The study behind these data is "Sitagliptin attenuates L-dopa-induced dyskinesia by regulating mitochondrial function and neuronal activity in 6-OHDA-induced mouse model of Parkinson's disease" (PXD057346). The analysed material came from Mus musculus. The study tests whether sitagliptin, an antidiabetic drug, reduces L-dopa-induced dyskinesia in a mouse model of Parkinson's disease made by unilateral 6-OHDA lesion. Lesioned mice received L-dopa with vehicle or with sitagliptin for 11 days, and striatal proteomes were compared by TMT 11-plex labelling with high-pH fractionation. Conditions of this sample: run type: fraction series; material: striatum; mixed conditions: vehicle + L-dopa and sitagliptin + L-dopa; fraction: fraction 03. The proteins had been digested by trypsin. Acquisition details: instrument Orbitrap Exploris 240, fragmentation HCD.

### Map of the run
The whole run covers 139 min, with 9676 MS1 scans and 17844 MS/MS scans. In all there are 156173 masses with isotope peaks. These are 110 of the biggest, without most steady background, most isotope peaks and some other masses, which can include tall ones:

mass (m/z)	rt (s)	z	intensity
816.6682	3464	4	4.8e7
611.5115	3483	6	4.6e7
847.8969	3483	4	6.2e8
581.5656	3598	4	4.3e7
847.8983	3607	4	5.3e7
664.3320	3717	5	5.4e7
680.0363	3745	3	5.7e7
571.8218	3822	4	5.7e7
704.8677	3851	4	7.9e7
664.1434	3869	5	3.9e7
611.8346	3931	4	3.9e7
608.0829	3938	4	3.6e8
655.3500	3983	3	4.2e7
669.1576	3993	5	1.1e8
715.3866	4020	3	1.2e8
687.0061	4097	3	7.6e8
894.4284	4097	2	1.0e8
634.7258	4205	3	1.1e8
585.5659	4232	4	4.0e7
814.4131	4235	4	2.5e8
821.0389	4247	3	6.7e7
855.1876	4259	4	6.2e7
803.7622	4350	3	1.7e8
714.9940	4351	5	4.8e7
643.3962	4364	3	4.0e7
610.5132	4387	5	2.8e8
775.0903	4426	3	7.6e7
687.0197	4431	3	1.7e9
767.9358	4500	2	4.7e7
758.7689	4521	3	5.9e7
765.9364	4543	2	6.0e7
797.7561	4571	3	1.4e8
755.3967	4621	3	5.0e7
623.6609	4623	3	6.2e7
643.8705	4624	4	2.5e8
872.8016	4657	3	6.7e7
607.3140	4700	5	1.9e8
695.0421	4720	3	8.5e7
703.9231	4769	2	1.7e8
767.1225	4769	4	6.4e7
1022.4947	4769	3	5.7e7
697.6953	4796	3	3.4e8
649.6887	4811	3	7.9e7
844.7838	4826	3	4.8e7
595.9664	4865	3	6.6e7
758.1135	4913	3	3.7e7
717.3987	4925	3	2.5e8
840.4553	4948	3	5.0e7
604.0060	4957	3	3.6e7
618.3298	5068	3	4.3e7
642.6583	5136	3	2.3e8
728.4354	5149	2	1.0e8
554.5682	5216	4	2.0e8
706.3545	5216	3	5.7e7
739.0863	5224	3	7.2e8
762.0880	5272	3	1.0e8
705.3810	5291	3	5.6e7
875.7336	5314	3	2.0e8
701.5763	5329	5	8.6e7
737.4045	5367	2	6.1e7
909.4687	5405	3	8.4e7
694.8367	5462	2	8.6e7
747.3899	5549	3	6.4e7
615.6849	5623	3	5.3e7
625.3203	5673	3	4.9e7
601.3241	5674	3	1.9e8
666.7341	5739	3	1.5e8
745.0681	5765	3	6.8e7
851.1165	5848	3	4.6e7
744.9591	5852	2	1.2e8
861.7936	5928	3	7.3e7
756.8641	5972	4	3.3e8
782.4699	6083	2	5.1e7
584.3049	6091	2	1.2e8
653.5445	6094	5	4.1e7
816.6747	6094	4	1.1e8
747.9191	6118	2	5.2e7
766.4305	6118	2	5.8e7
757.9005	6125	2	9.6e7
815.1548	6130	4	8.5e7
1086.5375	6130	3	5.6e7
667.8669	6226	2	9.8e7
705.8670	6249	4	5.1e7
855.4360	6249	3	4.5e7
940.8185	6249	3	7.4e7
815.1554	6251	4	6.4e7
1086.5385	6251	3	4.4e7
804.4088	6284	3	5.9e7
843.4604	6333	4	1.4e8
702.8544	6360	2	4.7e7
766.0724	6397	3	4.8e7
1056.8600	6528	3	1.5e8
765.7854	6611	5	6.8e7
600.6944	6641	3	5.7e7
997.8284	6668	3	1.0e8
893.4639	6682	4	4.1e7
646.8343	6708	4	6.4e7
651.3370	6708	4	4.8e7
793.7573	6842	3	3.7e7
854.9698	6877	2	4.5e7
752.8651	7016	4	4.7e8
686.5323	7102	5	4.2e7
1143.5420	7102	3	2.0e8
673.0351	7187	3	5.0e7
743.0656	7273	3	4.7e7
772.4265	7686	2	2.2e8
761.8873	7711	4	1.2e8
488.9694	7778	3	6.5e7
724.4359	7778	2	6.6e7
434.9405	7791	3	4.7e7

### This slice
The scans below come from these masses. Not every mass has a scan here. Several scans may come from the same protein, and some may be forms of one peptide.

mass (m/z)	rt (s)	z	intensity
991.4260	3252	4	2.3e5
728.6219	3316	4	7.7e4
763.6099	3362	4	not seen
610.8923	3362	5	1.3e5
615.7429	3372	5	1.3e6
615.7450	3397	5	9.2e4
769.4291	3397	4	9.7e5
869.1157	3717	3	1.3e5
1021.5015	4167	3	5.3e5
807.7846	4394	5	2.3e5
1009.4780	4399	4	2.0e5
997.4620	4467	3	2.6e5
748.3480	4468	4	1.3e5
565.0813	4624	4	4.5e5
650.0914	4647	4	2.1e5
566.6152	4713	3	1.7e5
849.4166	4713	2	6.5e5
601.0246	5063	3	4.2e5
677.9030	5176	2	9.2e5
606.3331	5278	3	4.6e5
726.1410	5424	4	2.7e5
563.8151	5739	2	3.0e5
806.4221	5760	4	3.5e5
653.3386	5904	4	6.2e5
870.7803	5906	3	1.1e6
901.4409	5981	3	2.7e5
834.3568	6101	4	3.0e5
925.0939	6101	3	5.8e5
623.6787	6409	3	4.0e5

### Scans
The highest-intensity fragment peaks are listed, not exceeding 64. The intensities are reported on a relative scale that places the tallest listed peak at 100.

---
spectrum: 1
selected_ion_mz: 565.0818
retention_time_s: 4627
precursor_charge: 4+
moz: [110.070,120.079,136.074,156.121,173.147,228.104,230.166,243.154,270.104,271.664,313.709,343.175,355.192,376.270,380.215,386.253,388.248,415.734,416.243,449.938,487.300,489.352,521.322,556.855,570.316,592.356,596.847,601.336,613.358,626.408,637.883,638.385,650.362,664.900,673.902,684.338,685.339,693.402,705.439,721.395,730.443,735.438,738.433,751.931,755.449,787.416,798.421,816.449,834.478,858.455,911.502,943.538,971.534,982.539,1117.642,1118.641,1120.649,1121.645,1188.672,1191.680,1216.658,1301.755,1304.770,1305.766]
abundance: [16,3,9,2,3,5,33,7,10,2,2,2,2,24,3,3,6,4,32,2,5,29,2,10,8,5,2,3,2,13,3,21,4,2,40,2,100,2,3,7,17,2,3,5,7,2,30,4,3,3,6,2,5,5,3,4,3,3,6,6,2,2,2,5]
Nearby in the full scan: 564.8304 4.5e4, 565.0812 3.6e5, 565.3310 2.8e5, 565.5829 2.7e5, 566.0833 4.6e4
Candidate: (tmt)-WPGDILAYK(tmt)EHLK(tmt) [high]
Fragment annotation: b4 = 685.339, y7^2 = 673.902, cleaved tag = 230.166, b1 = 416.243, b5 = 798.421, y2 = 489.352, y1 = 376.270, y6^2 = 638.385, y8^2 = 730.443, imm. H = 110.070, y3 = 626.408, y5^2 = 556.855, int(PGD) = 270.104, imm. Y = 136.074, b3 = 570.316, y4 = 755.449, int(AYK(tmt)E) = 721.395, b6 = 911.502, a1 = 388.248, int(AYK(tmt)) = 592.356, b7 = 982.539, y8^3 = 487.300, b9^2 = 751.931, int(YK(tmt)E) = 650.362, b10^2 = 816.449, int(LAYK(tmt)) = 705.439, int(YK(tmt)EH) = 787.416, y3^2 = 313.709, int(YK(tmt)) = 521.322, y7-18^2 = 664.900

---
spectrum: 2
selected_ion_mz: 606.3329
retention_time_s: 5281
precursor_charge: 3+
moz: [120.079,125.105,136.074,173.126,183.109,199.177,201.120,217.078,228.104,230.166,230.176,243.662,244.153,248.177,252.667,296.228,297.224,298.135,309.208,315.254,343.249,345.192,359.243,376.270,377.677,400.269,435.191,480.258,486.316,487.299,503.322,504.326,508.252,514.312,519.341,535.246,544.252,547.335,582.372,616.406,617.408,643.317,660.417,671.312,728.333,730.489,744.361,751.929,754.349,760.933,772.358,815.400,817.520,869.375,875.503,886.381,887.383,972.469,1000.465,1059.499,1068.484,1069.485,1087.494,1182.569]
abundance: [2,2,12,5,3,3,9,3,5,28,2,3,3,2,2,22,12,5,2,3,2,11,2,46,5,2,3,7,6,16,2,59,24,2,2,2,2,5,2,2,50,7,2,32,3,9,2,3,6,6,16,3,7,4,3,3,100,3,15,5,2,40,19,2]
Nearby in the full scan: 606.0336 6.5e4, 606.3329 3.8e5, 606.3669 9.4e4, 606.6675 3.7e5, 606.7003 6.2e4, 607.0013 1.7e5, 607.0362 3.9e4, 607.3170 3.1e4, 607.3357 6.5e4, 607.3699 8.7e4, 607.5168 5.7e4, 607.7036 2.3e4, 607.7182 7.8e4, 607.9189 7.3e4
Candidate: (tmt)-DYYTDLSILQK(tmt) [high]
Fragment annotation: b5 = 887.383, y2 = 504.326, y3 = 617.408, y1 = 376.270, b7-18 = 1069.485, b3 = 671.312, cleaved tag = 230.166, b2 = 508.252, b7 = 1087.494, b4 = 772.358, y2-17 = 487.299, b6 = 1000.465, imm. Y = 136.074, b1 = 345.192, int(LS) = 201.120, y4 = 730.489, a3 = 643.317, y5 = 817.520, a2 = 480.258, b4-18 = 754.349, y2-18 = 486.316, a7 = 1059.499, int(LS-28) = 173.126, b5-18 = 869.375, int(TD) = 217.078, y2-17^2 = 244.153, a6 = 972.469, int(LS-18) = 183.109, y1-17 = 359.243, y2^2 = 252.667, y3^2 = 309.208, a4 = 744.361, b8-18 = 1182.569, y7-18^2 = 514.312

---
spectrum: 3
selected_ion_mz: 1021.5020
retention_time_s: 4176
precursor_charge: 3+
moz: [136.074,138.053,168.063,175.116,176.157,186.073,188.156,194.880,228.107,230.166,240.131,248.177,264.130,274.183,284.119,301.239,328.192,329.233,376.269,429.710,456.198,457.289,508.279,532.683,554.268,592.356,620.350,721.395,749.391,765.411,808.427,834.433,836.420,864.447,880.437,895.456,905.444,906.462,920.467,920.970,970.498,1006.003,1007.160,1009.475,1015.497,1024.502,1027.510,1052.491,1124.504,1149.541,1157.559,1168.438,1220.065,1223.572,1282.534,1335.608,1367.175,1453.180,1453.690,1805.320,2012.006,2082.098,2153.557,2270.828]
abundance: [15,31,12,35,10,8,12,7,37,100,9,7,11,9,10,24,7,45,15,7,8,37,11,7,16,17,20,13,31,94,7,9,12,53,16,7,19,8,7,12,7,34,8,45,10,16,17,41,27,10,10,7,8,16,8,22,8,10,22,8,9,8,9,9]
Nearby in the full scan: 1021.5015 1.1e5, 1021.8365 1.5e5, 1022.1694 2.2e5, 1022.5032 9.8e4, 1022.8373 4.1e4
Candidate: (tmt)-VQYESSEPADFK(tmt)VDEDGTVYAVR [high]
Fragment annotation: cleaved tag = 230.166, y7 = 765.411, y13^2 = 864.447, y9 = 1009.475, b1 = 329.233, b7 = 1052.491, b2 = 457.289, y1 = 175.116, y16^2 = 1006.003, b4 = 749.391, y10 = 1124.504, a1 = 301.239, b10 = 1335.608, b3 = 620.350, b6-18 = 905.444, b14^2 = 1027.510, a3 = 592.356, y11 = 1223.572, y8 = 880.437, a7 = 1024.502, imm. Y = 136.074, a4 = 721.395, b12^2 iso1 = 920.970, b5 = 836.420, y4 = 508.279, parent-18^3 = 1015.497, b8 = 1149.541, int(PAD) = 284.119, y19^2 = 1157.559, y2 = 274.183, b18-17^2 = 1220.065, b12^2 = 920.467, y3-17 = 328.192, a5 = 808.427

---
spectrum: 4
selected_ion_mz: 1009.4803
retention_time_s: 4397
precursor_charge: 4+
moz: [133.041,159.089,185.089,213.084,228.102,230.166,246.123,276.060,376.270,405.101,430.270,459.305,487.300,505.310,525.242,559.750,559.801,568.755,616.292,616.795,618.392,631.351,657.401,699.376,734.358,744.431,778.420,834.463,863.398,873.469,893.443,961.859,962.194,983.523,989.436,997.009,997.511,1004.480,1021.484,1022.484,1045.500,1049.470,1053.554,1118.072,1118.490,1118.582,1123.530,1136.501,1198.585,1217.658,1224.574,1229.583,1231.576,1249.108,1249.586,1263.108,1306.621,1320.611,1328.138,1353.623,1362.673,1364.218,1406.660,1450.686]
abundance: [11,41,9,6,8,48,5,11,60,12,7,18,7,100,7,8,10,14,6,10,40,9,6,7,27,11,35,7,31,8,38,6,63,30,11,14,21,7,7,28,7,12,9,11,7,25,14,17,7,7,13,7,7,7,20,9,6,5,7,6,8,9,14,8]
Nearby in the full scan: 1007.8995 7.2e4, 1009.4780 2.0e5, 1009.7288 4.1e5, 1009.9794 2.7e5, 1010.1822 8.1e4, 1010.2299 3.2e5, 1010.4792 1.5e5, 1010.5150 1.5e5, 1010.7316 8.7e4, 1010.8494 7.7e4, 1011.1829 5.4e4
Candidate: TK(tmt)C(cam)DEWSIISEGK(tmt)IEC(cam)ESAETTEDC(cam)IEK(tmt) [high]
Fragment annotation: y2 = 505.310, y1 = 376.270, cleaved tag = 230.166, imm. W = 159.089, y3 = 618.392, y5 = 893.443, y4 = 778.420, b5 = 863.398, y6 = 1022.484, b4 = 734.358, b15^2 iso1 = 1118.582, b13^2 iso1 = 997.511, b8 = 1249.586, b2 = 459.305, b7 = 1136.501, b7^2 = 568.755, b13^2 = 997.009, y7 = 1123.530, y8 = 1224.574, int(C(cam)DE) = 405.101, b6 = 1049.470, b15^2 = 1118.072, int(C(cam)D) = 276.060, imm. C(cam) = 133.041, int(SEGK(tmt)) = 631.351, b14^2 = 1053.554, b7-18^2 = 559.750, b9 = 1362.673, y2-18 = 487.300, b7-18 = 1118.490, b8-18 = 1231.576, y6-18 = 1004.480, a6 = 1021.484, b6^2 = 525.242, b8-18^2 = 616.292, y9 = 1353.623, int(EGK(tmt)I) = 657.401

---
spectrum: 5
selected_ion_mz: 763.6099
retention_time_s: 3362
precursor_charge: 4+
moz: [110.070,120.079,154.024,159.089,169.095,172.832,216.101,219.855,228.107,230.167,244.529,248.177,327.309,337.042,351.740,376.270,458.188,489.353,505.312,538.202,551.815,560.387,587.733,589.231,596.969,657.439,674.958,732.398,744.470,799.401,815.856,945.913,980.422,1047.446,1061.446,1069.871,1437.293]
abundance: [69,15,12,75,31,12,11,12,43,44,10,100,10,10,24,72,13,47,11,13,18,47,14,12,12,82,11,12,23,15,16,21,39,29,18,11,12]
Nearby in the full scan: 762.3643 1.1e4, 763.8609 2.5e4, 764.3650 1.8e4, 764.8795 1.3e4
Candidate: (tmt)-HGSC(cam)EDC(cam)VLAR(cit)DPYC(cam)AWSPAIK(tmt) [very low]
Fragment annotation: y4 = 657.439, imm. W = 159.089, y1 = 376.270, imm. H = 110.070, y2 = 489.353, y3 = 560.387, cleaved tag = 230.167, int(PA) = 169.095, y5 = 744.470, b16^2 = 1061.446, b12^2 = 815.856, b8^2 = 587.733, b6^2 = 458.188, b7^2 = 538.202

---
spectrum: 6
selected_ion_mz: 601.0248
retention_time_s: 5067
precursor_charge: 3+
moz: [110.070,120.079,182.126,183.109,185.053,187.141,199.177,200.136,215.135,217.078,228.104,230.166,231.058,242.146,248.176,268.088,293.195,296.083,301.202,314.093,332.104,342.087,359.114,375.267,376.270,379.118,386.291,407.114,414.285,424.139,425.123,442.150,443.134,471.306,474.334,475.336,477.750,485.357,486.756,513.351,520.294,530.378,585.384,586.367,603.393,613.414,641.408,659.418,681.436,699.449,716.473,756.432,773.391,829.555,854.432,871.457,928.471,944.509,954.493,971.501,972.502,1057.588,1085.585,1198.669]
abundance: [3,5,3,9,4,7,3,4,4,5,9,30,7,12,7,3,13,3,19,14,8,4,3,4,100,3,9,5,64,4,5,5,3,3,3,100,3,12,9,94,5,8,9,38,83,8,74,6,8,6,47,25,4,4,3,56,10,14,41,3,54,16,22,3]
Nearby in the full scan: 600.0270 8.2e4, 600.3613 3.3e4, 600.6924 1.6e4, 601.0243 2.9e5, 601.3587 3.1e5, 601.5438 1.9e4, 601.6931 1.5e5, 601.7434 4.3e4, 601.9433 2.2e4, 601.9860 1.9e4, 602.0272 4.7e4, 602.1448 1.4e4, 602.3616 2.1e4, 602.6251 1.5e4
Candidate: (tmt)-ALVQN(deam)DTLLQVK(tmt) [high]
Fragment annotation: y2 = 475.336, y1 = 376.270, b3 = 513.351, y3 = 603.393, b4 = 641.408, b2 = 414.285, b6 = 871.457, b7 = 972.502, y4 = 716.473, b7-18 = 954.493, y3-17 = 586.367, cleaved tag = 230.166, b5 = 756.432, b8 = 1085.585, b1 = 301.202, a8 = 1057.588, int(N(deam)DT-18) = 314.093, a7 = 944.509, int(LQ) = 242.146, a3 = 485.357, a2 = 386.291, y3-18 = 585.384, a4 = 613.414, int(N(deam)DT) = 332.104, int(N(deam)D) = 231.058, int(TL-28) = 187.141, y4-17 = 699.449, int(DT) = 217.078, y5 = 829.555, int(TL) = 215.135, b6-17 = 854.432, int(QN(deam)D) = 359.114, b9 = 1198.669

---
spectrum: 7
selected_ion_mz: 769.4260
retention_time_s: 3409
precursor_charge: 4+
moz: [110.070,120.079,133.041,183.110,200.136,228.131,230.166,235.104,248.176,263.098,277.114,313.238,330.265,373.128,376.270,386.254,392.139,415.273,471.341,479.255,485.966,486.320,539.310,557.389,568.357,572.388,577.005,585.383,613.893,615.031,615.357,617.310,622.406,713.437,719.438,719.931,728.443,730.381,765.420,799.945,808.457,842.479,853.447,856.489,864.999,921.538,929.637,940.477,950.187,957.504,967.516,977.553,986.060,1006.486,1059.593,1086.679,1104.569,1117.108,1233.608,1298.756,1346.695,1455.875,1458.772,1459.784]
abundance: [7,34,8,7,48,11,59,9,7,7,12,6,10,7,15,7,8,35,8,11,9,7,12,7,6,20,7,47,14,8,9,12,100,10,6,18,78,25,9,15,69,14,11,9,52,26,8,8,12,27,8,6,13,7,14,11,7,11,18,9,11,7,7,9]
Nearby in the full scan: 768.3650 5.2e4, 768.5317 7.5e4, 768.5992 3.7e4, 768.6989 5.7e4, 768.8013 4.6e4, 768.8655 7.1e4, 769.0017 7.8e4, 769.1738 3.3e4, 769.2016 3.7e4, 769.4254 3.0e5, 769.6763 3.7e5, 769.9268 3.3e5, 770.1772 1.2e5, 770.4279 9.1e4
Candidate: NLK(tmt)QEDFELLC(cam)PDGTRK(tmt)PVK(tmt) [high]
Fragment annotation: y7^2 = 622.406, y9^2 = 728.443, y10^2 = 808.457, cleaved tag = 230.166, y11^2 = 864.999, a2 = 200.136, b3 = 585.383, y7^3 = 415.273, imm. F = 120.079, b6 = 957.504, y12^2 = 921.538, int(K(tmt)QED) = 730.381, y3 = 572.388, b8 = 1233.608, y9-17^2 = 719.931, y1 = 376.270, y10-17^2 = 799.945, y14^2 = 1059.593, b5 = 842.479, y7-17^2 = 613.893, y13^2 = 986.060, b8^2 = 617.310, y10^3 = 539.310, int(FE) = 277.114, b2 = 228.131, b6^2 = 479.255, y15^2 = 1117.108, b9 = 1346.695, b4 = 713.437, int(K(tmt)QE) = 615.357, y9^3 = 485.966, b10 = 1459.784, int(DF-28) = 235.104, y11-17^2 = 856.489, imm. C(cam) = 133.041, b6-17 = 940.477, int(EDF) = 392.139, int(LK(tmt)) = 471.341, y4 = 929.637, int(QED) = 373.128, int(K(tmt)Q) = 486.320, b7 = 1104.569, y11^3 = 577.005, y9 = 1455.875, int(DF) = 263.098, a3 = 557.389, y13-17^2 = 977.553, y9-18^2 = 719.438, b3-17 = 568.357

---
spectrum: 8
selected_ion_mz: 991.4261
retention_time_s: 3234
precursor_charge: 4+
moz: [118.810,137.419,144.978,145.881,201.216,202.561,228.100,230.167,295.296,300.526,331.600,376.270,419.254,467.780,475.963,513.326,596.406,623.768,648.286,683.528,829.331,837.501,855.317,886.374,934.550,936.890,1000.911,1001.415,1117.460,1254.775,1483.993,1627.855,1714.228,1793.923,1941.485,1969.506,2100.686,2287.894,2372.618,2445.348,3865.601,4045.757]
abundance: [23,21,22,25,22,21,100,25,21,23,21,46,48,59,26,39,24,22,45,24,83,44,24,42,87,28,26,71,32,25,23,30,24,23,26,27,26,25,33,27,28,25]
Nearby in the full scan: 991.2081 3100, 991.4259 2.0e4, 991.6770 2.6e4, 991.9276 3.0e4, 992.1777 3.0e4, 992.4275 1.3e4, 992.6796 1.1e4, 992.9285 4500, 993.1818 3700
Candidate: (tmt)-GYEC(cam)RDAVN(deam)SC(cam)DITEYC(cam)TGDSGQC(cam)PPNLHK(tmt) [low]
Fragment annotation: y6 = 934.550, b12^2 = 829.331, y6^2 = 467.780, y5^2 = 419.254, y1 = 376.270, b9^2 = 648.286, y5 = 837.501, y2 = 513.326, b15^2 = 1000.911, cleaved tag = 230.167

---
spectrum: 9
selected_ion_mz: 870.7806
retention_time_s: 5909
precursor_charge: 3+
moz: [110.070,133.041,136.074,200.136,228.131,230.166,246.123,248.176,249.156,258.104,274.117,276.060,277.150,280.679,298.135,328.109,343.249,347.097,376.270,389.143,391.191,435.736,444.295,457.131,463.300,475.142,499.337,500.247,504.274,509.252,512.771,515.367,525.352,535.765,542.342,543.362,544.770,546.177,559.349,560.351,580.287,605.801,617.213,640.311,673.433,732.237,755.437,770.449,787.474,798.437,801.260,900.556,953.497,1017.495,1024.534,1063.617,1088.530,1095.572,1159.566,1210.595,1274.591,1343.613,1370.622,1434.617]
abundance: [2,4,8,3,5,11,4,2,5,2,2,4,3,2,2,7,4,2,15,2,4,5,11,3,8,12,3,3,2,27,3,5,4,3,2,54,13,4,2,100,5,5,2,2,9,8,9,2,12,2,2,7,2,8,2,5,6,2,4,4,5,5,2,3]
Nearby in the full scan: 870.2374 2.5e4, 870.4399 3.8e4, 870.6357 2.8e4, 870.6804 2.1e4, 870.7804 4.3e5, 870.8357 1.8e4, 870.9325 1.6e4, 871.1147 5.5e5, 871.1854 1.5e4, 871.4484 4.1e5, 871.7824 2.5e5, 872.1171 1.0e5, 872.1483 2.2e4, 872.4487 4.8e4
Candidate: (tmt)-LTVPDDM(ox)AAN(deam)C(cam)IYLNIPSK(tmt) [high]
Fragment annotation: y3 = 560.351, b3 = 543.362, y1 = 376.270, int(PDDM(ox)) = 475.142, y5 = 787.474, cleaved tag = 230.166, b2 = 444.295, b5 = 755.437, y4 = 673.433, imm. Y = 136.074, y2 = 463.300, b7 = 1017.495, int(PDD) = 328.109, y6 = 900.556, b8 = 1088.530, b10 = 1274.591, a3 = 515.367, int(IY-28) = 249.156, y7 = 1063.617, int(LN) = 228.131, imm. C(cam) = 133.041, int(N(deam)C(cam)) = 276.060, b3-18 = 525.352, b10-64 = 1210.595, int(YLN) = 391.191, b1 = 343.249, int(PDDM(ox)A) = 546.177, int(C(cam)I-28) = 246.123, b9 = 1159.566, int(IY) = 277.150, b11 = 1434.617, int(LN-28) = 200.136, b8-64 = 1024.534, b7-64 = 953.497, int(C(cam)I) = 274.117, y3^2 = 280.679, y5-17 = 770.449, y3-18 = 542.342, int(AN(deam)C(cam)) = 347.097, b11-64 = 1370.622, int(N(deam)C(cam)I) = 389.143, int(PDDM(ox)AA) = 617.213, int(AAN(deam)) = 258.104, int(IYLN) = 504.274, b9-64 = 1095.572

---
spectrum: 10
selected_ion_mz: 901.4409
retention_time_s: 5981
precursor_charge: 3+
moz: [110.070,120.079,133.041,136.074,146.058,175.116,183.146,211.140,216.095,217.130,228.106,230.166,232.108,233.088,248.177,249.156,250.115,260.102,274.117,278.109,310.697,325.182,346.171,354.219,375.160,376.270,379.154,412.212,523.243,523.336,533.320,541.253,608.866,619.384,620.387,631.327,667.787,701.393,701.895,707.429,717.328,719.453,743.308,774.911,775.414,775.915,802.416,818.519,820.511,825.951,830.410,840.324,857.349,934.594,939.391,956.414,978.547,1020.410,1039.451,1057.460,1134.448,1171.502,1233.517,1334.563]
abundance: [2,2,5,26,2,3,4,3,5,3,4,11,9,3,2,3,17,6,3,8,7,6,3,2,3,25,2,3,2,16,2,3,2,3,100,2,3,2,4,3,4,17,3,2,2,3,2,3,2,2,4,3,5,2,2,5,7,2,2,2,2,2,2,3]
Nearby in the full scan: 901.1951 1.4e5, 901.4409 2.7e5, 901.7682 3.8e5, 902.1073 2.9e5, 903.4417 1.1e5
Candidate: NYPLNSESDNVTNYIC(cam)VVPFK(tmt) [high]
Fragment annotation: y3 = 620.387, imm. Y = 136.074, y1 = 376.270, a2 = 250.115, y4 = 719.453, y2 = 523.336, cleaved tag = 230.166, b2 = 278.109, y3^2 = 310.697, y6 = 978.547, int(PLN) = 325.182, b2-18 = 260.102, imm. C(cam) = 133.041, int(TN) = 216.095, int(PL-28) = 183.146, b3 = 375.160, int(PLNSE) = 541.253, int(PL) = 211.140, int(IC(cam)) = 274.117, y5 = 818.519, b12 = 1334.563, y11-18^2 = 775.915, int(PLNS) = 412.212, imm. F = 120.079, b10 = 1134.448, b9 = 1020.410, b11 = 1233.517, int(TNY) = 379.154

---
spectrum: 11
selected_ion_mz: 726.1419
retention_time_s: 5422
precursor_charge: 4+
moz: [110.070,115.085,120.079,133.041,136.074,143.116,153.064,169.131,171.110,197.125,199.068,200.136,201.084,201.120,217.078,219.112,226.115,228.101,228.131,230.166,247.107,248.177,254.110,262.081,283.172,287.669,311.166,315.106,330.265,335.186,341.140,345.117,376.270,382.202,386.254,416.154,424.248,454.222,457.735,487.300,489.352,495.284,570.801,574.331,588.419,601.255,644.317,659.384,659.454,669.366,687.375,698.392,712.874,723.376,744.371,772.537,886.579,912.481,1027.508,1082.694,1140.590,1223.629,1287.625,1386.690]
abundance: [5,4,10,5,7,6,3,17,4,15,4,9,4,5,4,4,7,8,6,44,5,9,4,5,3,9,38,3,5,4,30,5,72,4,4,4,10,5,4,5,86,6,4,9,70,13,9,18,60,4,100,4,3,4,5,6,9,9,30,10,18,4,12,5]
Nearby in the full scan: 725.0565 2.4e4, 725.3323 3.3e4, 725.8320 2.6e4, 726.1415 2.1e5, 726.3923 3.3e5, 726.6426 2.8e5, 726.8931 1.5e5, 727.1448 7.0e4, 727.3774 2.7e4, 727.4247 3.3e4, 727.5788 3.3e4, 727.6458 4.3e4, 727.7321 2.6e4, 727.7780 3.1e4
Candidate: (ac)-ASEK(tmt)PQDLM(ox)VTC(cam)TAPVNIAVIK(tmt) [high]
Fragment annotation: b4 = 687.375, y2 = 489.352, y1 = 376.270, y3 = 588.419, y4 = 659.454, cleaved tag = 230.166, int(PVN) = 311.166, b7 = 1027.508, int(PQD) = 341.140, b8 = 1140.590, a4 = 659.384, int(PV-28) = 169.131, int(PV) = 197.125, int(PQDLM(ox)) = 601.255, b9 = 1287.625, int(PVNI) = 424.248, y8 = 1082.694, int(SEK(tmt)) = 574.331, int(NI-28) = 200.136, b6 = 912.481, y6 = 886.579, b9^2 = 644.317, int(PQ) = 226.115, int(PVNIA) = 495.284, int(NI) = 228.131, y5 = 772.537, int(AV-28) = 143.116, int(PQDL) = 454.222, imm. C(cam) = 133.041, b10 = 1386.690, int(EK(tmt)) = 487.300, b11^2 = 744.371, int(VT) = 201.120, int(M(ox)V) = 247.107, int(TC(cam)) = 262.081, b4-18^2 = 335.186, b4-18 = 669.366, int(M(ox)V-28) = 219.112, int(K(tmt)PQD) = 698.392, b8^2 = 570.801, int(SE) = 217.078, b9-64 = 1223.629, int(APVN) = 382.202, int(SE-18) = 199.068, int(AV) = 171.110, b2 = 201.084

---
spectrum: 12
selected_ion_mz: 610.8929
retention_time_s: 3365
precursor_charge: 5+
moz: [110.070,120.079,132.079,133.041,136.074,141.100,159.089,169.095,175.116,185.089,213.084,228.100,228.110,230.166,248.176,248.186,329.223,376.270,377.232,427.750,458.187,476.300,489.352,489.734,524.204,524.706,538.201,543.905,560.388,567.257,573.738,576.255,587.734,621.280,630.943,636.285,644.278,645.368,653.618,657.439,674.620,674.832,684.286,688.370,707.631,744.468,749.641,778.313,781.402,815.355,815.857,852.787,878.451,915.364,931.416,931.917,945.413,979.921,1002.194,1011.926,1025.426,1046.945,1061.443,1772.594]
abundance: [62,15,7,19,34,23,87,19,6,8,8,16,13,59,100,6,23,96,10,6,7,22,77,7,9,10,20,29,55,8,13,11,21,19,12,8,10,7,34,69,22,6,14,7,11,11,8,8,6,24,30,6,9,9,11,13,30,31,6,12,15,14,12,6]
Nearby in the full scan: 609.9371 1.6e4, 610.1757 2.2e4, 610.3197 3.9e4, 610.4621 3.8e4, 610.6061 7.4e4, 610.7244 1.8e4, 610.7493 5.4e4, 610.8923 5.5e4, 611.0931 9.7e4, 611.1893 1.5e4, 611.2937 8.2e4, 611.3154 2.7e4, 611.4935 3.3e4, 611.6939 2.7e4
Candidate: (tmt)-HGSC(cam)EDC(cam)VLARDPYC(cam)AWSPAIK(tmt) [high]
Fragment annotation: y1 = 376.270, imm. W = 159.089, y2 = 489.352, y4 = 657.439, imm. H = 110.070, cleaved tag = 230.166, y3 = 560.388, imm. Y = 136.074, b14^2 = 945.413, b12^2 iso1 = 815.857, b12^3 = 543.905, b12^2 = 815.355, y4^2 = 329.223, int(PA-28) = 141.100, b8^2 = 587.734, b7^2 = 538.201, imm. C(cam) = 133.041, int(PA) = 169.095, b15^2 = 1025.426, y5 = 744.468, b16^3 = 707.631, b13^3 = 576.255, b9^2 = 644.278, b6 = 915.364, int(DP) = 213.084, int(SP) = 185.089, b6^2 = 458.187

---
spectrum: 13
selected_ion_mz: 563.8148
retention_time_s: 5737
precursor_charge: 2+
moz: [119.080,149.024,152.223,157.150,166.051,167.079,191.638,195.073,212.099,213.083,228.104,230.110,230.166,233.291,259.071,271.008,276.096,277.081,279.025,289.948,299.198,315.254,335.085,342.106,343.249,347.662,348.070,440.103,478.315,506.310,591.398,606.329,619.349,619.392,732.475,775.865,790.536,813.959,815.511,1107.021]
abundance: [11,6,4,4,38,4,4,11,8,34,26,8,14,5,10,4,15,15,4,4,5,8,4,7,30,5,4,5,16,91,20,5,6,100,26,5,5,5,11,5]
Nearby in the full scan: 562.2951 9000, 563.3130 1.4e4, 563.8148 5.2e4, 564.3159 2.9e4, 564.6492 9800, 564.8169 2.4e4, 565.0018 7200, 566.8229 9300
Candidate: (tmt)-LYLLTQM(ox) [high]
Fragment annotation: b3 = 619.392, b2 = 506.310, y1 = 166.051, b1 = 343.249, b4 = 732.475, a3 = 591.398, a2 = 478.315, y2-18 = 276.096, y2-17 = 277.081, cleaved tag = 230.166, b5-18 = 815.511, y2-64 = 230.110, a1 = 315.254

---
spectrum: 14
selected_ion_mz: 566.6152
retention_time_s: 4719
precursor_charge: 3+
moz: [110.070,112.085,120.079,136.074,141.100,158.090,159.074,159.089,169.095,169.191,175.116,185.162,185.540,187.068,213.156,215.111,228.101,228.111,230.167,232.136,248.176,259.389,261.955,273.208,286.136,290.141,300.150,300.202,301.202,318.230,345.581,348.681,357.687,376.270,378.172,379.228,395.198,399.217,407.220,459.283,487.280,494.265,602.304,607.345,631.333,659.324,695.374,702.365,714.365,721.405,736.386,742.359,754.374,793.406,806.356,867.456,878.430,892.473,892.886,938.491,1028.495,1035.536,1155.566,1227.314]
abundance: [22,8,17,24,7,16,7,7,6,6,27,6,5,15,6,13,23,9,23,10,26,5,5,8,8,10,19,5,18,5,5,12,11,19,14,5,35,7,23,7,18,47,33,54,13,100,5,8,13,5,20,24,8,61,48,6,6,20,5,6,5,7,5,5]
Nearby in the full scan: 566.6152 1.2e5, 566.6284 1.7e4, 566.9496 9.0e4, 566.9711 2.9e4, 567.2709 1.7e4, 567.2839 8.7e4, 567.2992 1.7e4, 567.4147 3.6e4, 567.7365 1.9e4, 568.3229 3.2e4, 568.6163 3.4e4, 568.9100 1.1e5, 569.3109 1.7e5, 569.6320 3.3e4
Candidate: (tmt)-AWN(deam)GM(ox)VGELVYGR [high]
Fragment annotation: b4 = 659.324, y7 = 793.406, y5 = 607.345, b5 = 806.356, y4 = 494.265, y3 = 395.198, b3 = 602.304, y1 = 175.116, b5-64 = 742.359, imm. Y = 136.074, cleaved tag = 230.167, y6 = 736.386, y8 = 892.473, int(GEL) = 300.150, b2 = 487.280, b1 = 301.202, y1-17 = 158.090, int(GE) = 187.068, y3-17 = 378.172, y2-17 = 215.111, a4 = 631.333, y2 = 232.136, int(VGE) = 286.136, imm. R-17 = 112.085, a1 = 273.208, int(VGEL) = 399.217, imm. W = 159.089, a2 = 459.283, int(GE-28) = 159.074, int(LV) = 213.156, int(LV-28) = 185.162

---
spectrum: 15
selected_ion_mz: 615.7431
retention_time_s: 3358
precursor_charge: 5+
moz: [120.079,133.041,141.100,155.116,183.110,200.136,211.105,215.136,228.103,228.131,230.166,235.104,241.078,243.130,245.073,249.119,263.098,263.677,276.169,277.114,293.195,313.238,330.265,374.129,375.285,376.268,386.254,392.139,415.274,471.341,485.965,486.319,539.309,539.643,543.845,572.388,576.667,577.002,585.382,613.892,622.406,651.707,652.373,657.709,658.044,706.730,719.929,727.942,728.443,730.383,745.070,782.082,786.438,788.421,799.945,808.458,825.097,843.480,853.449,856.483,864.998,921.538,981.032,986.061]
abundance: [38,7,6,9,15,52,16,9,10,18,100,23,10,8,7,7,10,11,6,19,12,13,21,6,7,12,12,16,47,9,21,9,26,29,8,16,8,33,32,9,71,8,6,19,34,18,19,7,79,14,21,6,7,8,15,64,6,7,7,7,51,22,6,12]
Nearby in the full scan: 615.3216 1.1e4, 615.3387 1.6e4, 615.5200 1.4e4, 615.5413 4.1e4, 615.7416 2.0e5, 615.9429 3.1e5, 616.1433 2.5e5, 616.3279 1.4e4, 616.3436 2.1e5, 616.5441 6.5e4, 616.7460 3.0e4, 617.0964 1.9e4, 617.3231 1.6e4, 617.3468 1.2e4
The same neutral mass as scan 7, at another charge. Recurring here: that scan's y9^2, y9^3, y10^2, y10^3, y11^2, y11^3, y12^2 and y13^2.
Candidate: NLK(tmt)QEDFELLC(cam)PDGTRK(tmt)PVK(tmt) [high]
Fragment annotation: cleaved tag = 230.166, y9^2 = 728.443, y7^2 = 622.406, y10^2 = 808.458, a2 = 200.136, y11^2 = 864.998, y7^3 = 415.274, imm. F = 120.079, y13^3 iso1 = 658.044, y11^3 = 577.002, b3 = 585.382, y10^3 iso1 = 539.643, y10^3 = 539.309, int(DF-28) = 235.104, y12^2 = 921.538, y9^3 = 485.965, y15^3 = 745.070, y13^3 = 657.709, int(FE) = 277.114, y9-17^2 = 719.929, b2 = 228.131, y14^3 = 706.730, int(EDF) = 392.139, b2-17 = 211.105, y3 = 572.388, y10-17^2 = 799.945, int(K(tmt)QED) = 730.383, y1 = 376.268, y13^2 = 986.061, b3^2 = 293.195, int(DF) = 263.098, y7-17^2 = 613.892, int(K(tmt)Q) = 486.319, int(LK(tmt)) = 471.341, int(EL-28) = 215.136, int(EL) = 243.130, y11-17^2 = 856.483, int(FE-28) = 249.119, imm. C(cam) = 133.041, int(ED) = 245.073, int(EDF-18) = 374.129

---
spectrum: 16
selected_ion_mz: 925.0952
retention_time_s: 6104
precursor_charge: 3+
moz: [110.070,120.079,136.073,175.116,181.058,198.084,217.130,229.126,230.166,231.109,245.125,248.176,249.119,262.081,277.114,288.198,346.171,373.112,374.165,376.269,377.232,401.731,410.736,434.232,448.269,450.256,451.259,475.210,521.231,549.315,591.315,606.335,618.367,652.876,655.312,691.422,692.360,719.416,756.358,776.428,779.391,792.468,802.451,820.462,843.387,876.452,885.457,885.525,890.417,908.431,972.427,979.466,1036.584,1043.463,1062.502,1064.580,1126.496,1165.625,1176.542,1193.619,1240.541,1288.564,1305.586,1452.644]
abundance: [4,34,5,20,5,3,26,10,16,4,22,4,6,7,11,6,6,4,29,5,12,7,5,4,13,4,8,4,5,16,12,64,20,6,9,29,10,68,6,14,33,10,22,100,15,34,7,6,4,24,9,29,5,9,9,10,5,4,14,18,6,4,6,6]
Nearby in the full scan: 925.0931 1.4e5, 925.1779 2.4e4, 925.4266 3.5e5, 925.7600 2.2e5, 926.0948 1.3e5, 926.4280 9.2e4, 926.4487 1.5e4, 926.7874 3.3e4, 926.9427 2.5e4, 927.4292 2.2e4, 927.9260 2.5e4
Candidate: (tmt)-FATGITPFEFENM(ox)AESTGM(ox)YLR [high]
Fragment annotation: b6 = 820.462, b5 = 719.416, b4 = 606.335, imm. F = 120.079, y7-64 = 779.391, int(PFE) = 374.165, a5 = 691.422, y9-64 = 979.466, int(PF-28) = 217.130, y8-64 = 908.431, b6-18 = 802.451, int(PF) = 245.125, y1 = 175.116, b9 = 1193.619, b3 = 549.315, cleaved tag = 230.166, y7 = 843.387, b2 = 448.269, y5-64 = 591.315, b1 = 377.232, int(FE) = 277.114, a6 = 792.468, b8 = 1064.580, y6-64 = 692.360, y8 = 972.427, y5 = 655.312, y9 = 1043.463, y3 = 451.259, int(NM(ox)) = 262.081, int(TPF) = 346.171, int(FE-28) = 249.119, y11-64 = 1240.541, y6 = 756.358, y2 = 288.198, a8 = 1036.584, imm. Y = 136.073, int(PFEF) = 521.231, y10-64 = 1126.496, a9 = 1165.625, y3-17 = 434.232, int(TPFE) = 475.210

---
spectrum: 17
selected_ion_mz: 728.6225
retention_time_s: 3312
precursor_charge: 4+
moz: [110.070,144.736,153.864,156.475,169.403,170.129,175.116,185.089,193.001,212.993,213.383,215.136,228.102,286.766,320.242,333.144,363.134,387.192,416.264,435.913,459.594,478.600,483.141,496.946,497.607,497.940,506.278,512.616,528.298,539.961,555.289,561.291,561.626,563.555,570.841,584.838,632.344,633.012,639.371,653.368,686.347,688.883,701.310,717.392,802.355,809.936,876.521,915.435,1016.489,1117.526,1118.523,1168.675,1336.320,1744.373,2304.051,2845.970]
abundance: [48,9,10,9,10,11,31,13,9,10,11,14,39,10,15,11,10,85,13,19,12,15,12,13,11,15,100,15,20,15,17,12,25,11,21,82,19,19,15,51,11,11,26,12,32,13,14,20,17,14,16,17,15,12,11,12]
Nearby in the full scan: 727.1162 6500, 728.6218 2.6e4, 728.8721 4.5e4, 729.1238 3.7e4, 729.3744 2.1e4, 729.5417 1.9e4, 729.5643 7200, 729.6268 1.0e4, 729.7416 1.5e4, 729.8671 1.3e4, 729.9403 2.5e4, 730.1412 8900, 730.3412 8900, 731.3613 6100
Candidate: (tmt)-IIRQEEGLHAGTM(ox)LTTLTAQDPDR [high]
Fragment annotation: y3 = 387.192, b8^2 = 584.838, b9^2 = 653.368, imm. H = 110.070, y7 = 802.355, y1 = 175.116, y6 = 701.310, y8 = 915.435, b7^2 = 528.298, b9^3 = 435.913, b8 = 1168.675, y9 = 1016.489, y10 iso1 = 1118.523, b11^3 = 478.600, int(LT) = 215.136, y10 = 1117.526, b11^2 = 717.392, b10^3 = 459.594, b13^3 = 561.291, b10^2 = 688.883

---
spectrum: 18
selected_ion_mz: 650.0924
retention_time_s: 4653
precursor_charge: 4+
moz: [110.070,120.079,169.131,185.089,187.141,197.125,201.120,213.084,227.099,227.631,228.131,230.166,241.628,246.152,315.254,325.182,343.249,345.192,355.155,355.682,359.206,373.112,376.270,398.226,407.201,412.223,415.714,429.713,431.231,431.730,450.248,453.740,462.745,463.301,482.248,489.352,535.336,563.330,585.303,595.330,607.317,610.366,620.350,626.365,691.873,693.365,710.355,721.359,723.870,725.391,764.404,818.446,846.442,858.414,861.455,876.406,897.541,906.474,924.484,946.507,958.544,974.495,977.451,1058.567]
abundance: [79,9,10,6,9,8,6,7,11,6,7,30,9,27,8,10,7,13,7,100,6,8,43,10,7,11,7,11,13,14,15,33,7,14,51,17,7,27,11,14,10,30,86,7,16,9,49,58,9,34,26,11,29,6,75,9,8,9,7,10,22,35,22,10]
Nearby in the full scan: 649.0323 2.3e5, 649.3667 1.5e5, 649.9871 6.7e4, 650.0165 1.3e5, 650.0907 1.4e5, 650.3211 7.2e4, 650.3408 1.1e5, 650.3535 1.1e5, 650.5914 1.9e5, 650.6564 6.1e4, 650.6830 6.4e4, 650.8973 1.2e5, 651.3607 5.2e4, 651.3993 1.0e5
Candidate: (tmt)-DHIDITINPVQM(ox)LHDFSK(tmt) [high]
Fragment annotation: b4^2 = 355.682, imm. H = 110.070, b2 = 482.248, b4 = 710.355, y1 = 376.270, y4 = 725.391, b6-18^2 = 453.740, y3 = 610.366, cleaved tag = 230.166, y10-64^2 = 691.873, y5^2 = 431.730, b3 = 595.330, y2 = 463.301, b1 = 345.192, b5^2 = 412.223, int(PV-28) = 169.131, int(INP) = 325.182, y7-64 = 1058.567, b2^2 = 241.628, b6-18 = 906.474, imm. F = 120.079, y10^2 = 723.870, int(PV) = 197.125, b6^2 = 462.745, int(IN) = 228.131, b6 = 924.484

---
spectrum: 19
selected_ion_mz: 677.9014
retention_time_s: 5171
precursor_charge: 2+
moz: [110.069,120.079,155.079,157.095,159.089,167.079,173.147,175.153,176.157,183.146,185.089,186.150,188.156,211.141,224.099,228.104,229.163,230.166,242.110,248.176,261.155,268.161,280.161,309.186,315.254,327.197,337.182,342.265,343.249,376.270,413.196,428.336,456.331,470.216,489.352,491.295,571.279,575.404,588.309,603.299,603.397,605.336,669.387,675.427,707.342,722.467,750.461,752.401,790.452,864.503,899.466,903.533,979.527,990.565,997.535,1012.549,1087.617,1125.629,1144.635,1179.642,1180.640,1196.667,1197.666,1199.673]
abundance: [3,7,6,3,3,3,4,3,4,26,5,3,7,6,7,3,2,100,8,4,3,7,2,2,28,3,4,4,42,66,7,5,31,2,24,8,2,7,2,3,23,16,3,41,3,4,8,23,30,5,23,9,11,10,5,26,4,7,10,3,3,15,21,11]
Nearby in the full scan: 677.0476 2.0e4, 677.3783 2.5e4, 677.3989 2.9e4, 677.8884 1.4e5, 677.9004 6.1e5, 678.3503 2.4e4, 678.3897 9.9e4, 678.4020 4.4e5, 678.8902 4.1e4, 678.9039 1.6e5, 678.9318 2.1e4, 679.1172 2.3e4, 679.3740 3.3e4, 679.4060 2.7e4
Candidate: (tmt)-ILFFNDK(tmt) [high]
Fragment annotation: cleaved tag = 230.166, y1 = 376.270, b1 = 343.249, b2 = 456.331, a1 = 315.254, y6 = 1012.549, b3 = 603.397, y4 = 752.401, y5 = 899.466, y3 = 605.336, b6 = 979.527, b4 = 750.461, y2 = 491.295, a3 = 575.404, imm. F = 120.079, b5 = 864.503, a2 = 428.336, a4 = 722.467, int(LF) = 261.155, parent-17^2 = 669.387, y3-17 = 588.309

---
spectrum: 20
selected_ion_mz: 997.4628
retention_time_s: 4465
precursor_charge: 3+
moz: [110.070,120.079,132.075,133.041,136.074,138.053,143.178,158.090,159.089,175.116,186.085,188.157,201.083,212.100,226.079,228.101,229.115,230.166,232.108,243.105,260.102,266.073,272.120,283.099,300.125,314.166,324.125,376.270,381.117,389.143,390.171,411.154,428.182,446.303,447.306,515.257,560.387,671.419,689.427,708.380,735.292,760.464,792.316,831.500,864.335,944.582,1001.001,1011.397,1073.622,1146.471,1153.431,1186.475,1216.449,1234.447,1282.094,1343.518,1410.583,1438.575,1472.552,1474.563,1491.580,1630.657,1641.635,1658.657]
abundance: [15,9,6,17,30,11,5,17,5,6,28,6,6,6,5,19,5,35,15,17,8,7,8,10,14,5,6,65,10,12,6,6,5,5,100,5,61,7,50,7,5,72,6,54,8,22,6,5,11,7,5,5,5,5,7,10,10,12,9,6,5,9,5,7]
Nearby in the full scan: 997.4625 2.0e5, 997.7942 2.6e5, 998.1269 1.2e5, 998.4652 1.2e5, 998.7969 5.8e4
Candidate: NANQFEGNDRYEGYC(cam)VELAAEIAK(tmt) [high]
Fragment annotation: y2 = 447.306, y5 = 760.464, y1 = 376.270, y3 = 560.387, y6 = 831.500, y4 = 689.427, cleaved tag = 230.166, imm. Y = 136.074, b2 = 186.085, y7 = 944.582, a2 = 158.090, int(NQ) = 243.105, imm. C(cam) = 133.041, int(C(cam)V-28) = 232.108, b3 = 300.125, int(C(cam)VE) = 389.143, b12 = 1438.575, y8 = 1073.622, b3-17 = 283.099, a12 = 1410.583, int(GYC(cam)) = 381.117, imm. F = 120.079, a14 = 1630.657, int(C(cam)V) = 260.102, int(AAE) = 272.120, y20^2 = 1282.094, b14 = 1658.657, b10 = 1146.471, y4-18 = 671.419, b4-17 = 411.154, int(NQF) = 390.171, int(AE) = 201.083, y15^2 = 1001.001, b4 = 428.182, int(VE) = 229.115, int(ELA) = 314.166, b14-17 = 1641.635

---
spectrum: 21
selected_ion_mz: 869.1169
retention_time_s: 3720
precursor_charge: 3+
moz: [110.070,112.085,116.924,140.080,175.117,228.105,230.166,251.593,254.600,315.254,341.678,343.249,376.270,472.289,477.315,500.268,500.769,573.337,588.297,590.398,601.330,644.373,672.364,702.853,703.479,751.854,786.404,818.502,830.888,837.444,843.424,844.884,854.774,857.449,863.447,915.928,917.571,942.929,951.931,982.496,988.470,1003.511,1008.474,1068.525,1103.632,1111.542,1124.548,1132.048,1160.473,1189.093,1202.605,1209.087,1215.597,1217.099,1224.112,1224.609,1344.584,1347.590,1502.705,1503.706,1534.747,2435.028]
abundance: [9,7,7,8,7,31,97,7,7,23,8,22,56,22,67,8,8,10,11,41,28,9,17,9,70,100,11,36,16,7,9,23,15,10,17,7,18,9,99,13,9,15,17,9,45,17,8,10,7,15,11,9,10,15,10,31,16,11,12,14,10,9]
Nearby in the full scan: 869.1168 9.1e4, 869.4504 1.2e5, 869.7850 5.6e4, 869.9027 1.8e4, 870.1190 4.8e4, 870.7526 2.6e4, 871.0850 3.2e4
Candidate: (tmt)-IEEANGRETTGDGEVDLLTK(tmt) [high]
Fragment annotation: b12^2 = 751.854, b16^2 = 951.931, cleaved tag = 230.166, y4 = 703.479, y2 = 477.315, y1 = 376.270, y8 = 1103.632, y3 = 590.398, y5 = 818.502, b3 = 601.330, a1 = 315.254, b14^2 = 844.884, b2 = 472.289, b1 = 343.249, y6 = 917.571, b8-17 = 1111.542, b4 = 672.364, parent-17^3 = 863.447, b17^2 = 1008.474, b12 iso1 = 1503.706, b7-17 = 982.496, b12 = 1502.705, b5 = 786.404, y19^2 = 1132.048, a3 = 573.337, b16-18^2 = 942.929, b6 = 843.424, a4 = 644.373, b7^2 iso1 = 500.769, b7^2 = 500.268, imm. R-17 = 112.085

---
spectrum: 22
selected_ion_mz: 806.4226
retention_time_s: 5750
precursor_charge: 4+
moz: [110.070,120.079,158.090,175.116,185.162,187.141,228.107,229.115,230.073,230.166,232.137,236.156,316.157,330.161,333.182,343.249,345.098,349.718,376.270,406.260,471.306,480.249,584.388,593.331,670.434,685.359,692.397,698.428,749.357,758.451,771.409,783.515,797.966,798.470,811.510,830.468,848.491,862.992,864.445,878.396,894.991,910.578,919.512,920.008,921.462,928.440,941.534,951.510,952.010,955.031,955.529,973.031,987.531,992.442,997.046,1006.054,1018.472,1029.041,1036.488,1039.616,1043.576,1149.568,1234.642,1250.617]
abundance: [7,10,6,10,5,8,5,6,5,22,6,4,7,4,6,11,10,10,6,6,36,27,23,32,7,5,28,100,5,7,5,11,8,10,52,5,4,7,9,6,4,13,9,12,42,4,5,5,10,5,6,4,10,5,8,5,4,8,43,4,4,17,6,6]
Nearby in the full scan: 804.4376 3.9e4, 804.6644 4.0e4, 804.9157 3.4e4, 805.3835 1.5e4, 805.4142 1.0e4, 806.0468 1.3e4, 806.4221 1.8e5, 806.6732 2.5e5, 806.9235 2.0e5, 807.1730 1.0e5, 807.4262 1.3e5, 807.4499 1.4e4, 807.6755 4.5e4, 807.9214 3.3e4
Candidate: (tmt)-LQLNIVEM(ox)K(tmt)DENATLDGGDVLFTGR [high]
Fragment annotation: b4 = 698.428, b5 = 811.510, y10 = 1036.488, y9 = 921.462, b2 = 471.306, y5 = 593.331, y6 = 692.397, y4 = 480.249, b3 = 584.388, cleaved tag = 230.166, y11 = 1149.568, b6 = 910.578, a5 = 783.515, b1 = 343.249, imm. F = 120.079, int(DGGD) = 345.098, b12^2 iso1 = 952.010, y1 = 175.116, y8 = 864.445, b14-17^2 = 1029.041, y3-17 = 316.157, a4 = 670.434, y1-17 = 158.090, y3 = 333.182, y2 = 232.137, int(VE) = 229.115, y12 = 1250.617, int(EM(ox)K(tmt)D) = 749.357, b12^2 = 951.510, int(DGG) = 230.073, y10-18 = 1018.472, b7 = 1039.616, int(TLD) = 330.161

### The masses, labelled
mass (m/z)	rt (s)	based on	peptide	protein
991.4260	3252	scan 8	(tmt)-GYEC(cam)RDAVN(deam)SC(cam)DITEYC(cam)TGDSGQC(cam)PPNLHK(tmt) (uncertain)	Adam23, if the peptide is right
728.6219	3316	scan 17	(tmt)-IIRQEEGLHAGTM(ox)LTTLTAQDPDR	Cdh2
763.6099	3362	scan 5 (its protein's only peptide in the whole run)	(tmt)-HGSC(cam)EDC(cam)VLAR(cit)DPYC(cam)AWSPAIK(tmt) (only a guess)	Sema4d, if the peptide is right (rests on one peptide)
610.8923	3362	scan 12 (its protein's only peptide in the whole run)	(tmt)-HGSC(cam)EDC(cam)VLARDPYC(cam)AWSPAIK(tmt)	Sema4d (rests on one peptide)
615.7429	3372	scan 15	NLK(tmt)QEDFELLC(cam)PDGTRK(tmt)PVK(tmt)	Tf
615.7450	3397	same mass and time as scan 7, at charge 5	NLK(tmt)QEDFELLC(cam)PDGTRK(tmt)PVK(tmt)	Tf
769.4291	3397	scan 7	NLK(tmt)QEDFELLC(cam)PDGTRK(tmt)PVK(tmt)	Tf
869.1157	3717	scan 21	(tmt)-IEEANGRETTGDGEVDLLTK(tmt)	Abcf2
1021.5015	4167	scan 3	(tmt)-VQYESSEPADFK(tmt)VDEDGTVYAVR	Cdh2
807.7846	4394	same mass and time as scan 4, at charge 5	TK(tmt)C(cam)DEWSIISEGK(tmt)IEC(cam)ESAETTEDC(cam)IEK(tmt)	Tf
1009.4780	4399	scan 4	TK(tmt)C(cam)DEWSIISEGK(tmt)IEC(cam)ESAETTEDC(cam)IEK(tmt)	Tf
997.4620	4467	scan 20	NANQFEGNDRYEGYC(cam)VELAAEIAK(tmt)	Gria1
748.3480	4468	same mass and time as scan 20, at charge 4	NANQFEGNDRYEGYC(cam)VELAAEIAK(tmt)	Gria1
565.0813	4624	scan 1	(tmt)-WPGDILAYK(tmt)EHLK(tmt)	Abcf2
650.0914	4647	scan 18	(tmt)-DHIDITINPVQM(ox)LHDFSK(tmt)	Adam23
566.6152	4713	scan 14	(tmt)-AWN(deam)GM(ox)VGELVYGR	Gria1
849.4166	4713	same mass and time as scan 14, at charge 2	(tmt)-AWN(deam)GM(ox)VGELVYGR	Gria1
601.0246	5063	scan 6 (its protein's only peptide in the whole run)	(tmt)-ALVQN(deam)DTLLQVK(tmt)	H1f10 (rests on one peptide)
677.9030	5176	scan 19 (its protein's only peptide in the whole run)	(tmt)-ILFFNDK(tmt)	Gtf2e2 (rests on one peptide)
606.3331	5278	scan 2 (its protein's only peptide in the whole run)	(tmt)-DYYTDLSILQK(tmt)	Apaf1 (rests on one peptide)
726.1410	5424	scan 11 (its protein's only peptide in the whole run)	(ac)-ASEK(tmt)PQDLM(ox)VTC(cam)TAPVNIAVIK(tmt)	Mvd (rests on one peptide)
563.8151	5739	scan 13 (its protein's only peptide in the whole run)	(tmt)-LYLLTQM(ox)	Tcaf1 (rests on one peptide)
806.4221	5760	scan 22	(tmt)-LQLNIVEM(ox)K(tmt)DENATLDGGDVLFTGR	Ddah1
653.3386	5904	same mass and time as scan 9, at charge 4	(tmt)-LTVPDDM(ox)AAN(deam)C(cam)IYLNIPSK(tmt)	Ddah1
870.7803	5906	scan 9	(tmt)-LTVPDDM(ox)AAN(deam)C(cam)IYLNIPSK(tmt)	Ddah1
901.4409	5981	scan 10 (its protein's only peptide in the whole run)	NYPLNSESDNVTNYIC(cam)VVPFK(tmt)	Vezt (rests on one peptide)
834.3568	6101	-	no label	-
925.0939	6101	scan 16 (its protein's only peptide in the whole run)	(tmt)-FATGITPFEFENM(ox)AESTGM(ox)YLR	Zcchc8 (rests on one peptide)
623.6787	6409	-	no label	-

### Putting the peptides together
- Scans 1 and 21: 2 peptides of ATP-binding cassette sub-family F member 2 (Abcf2, Q99LE6). These scans cover residues 44-63 and 599-611 of its 628 residues.
- Scans 3 and 17: 2 peptides of Cadherin-2 (Cdh2, P15116). These scans cover residues 69-91 and 503-526 of its 906 residues.
- Scans 4, 7 and 15: 2 peptides of Serotransferrin (Tf, Q921I1). These scans cover residues 371-398 and 573-592 of its 697 residues.
- Scans 9 and 22: 2 peptides of N(G),N(G)-dimethylarginine dimethylaminohydrolase 1 (Ddah1, Q9CWS0). These scans cover residues 112-136 and 212-230 of its 285 residues.
- Scans 14 and 20: 2 peptides of Glutamate receptor 1 (Gria1, P23818). These scans cover residues 425-448 and 473-485 of its 907 residues.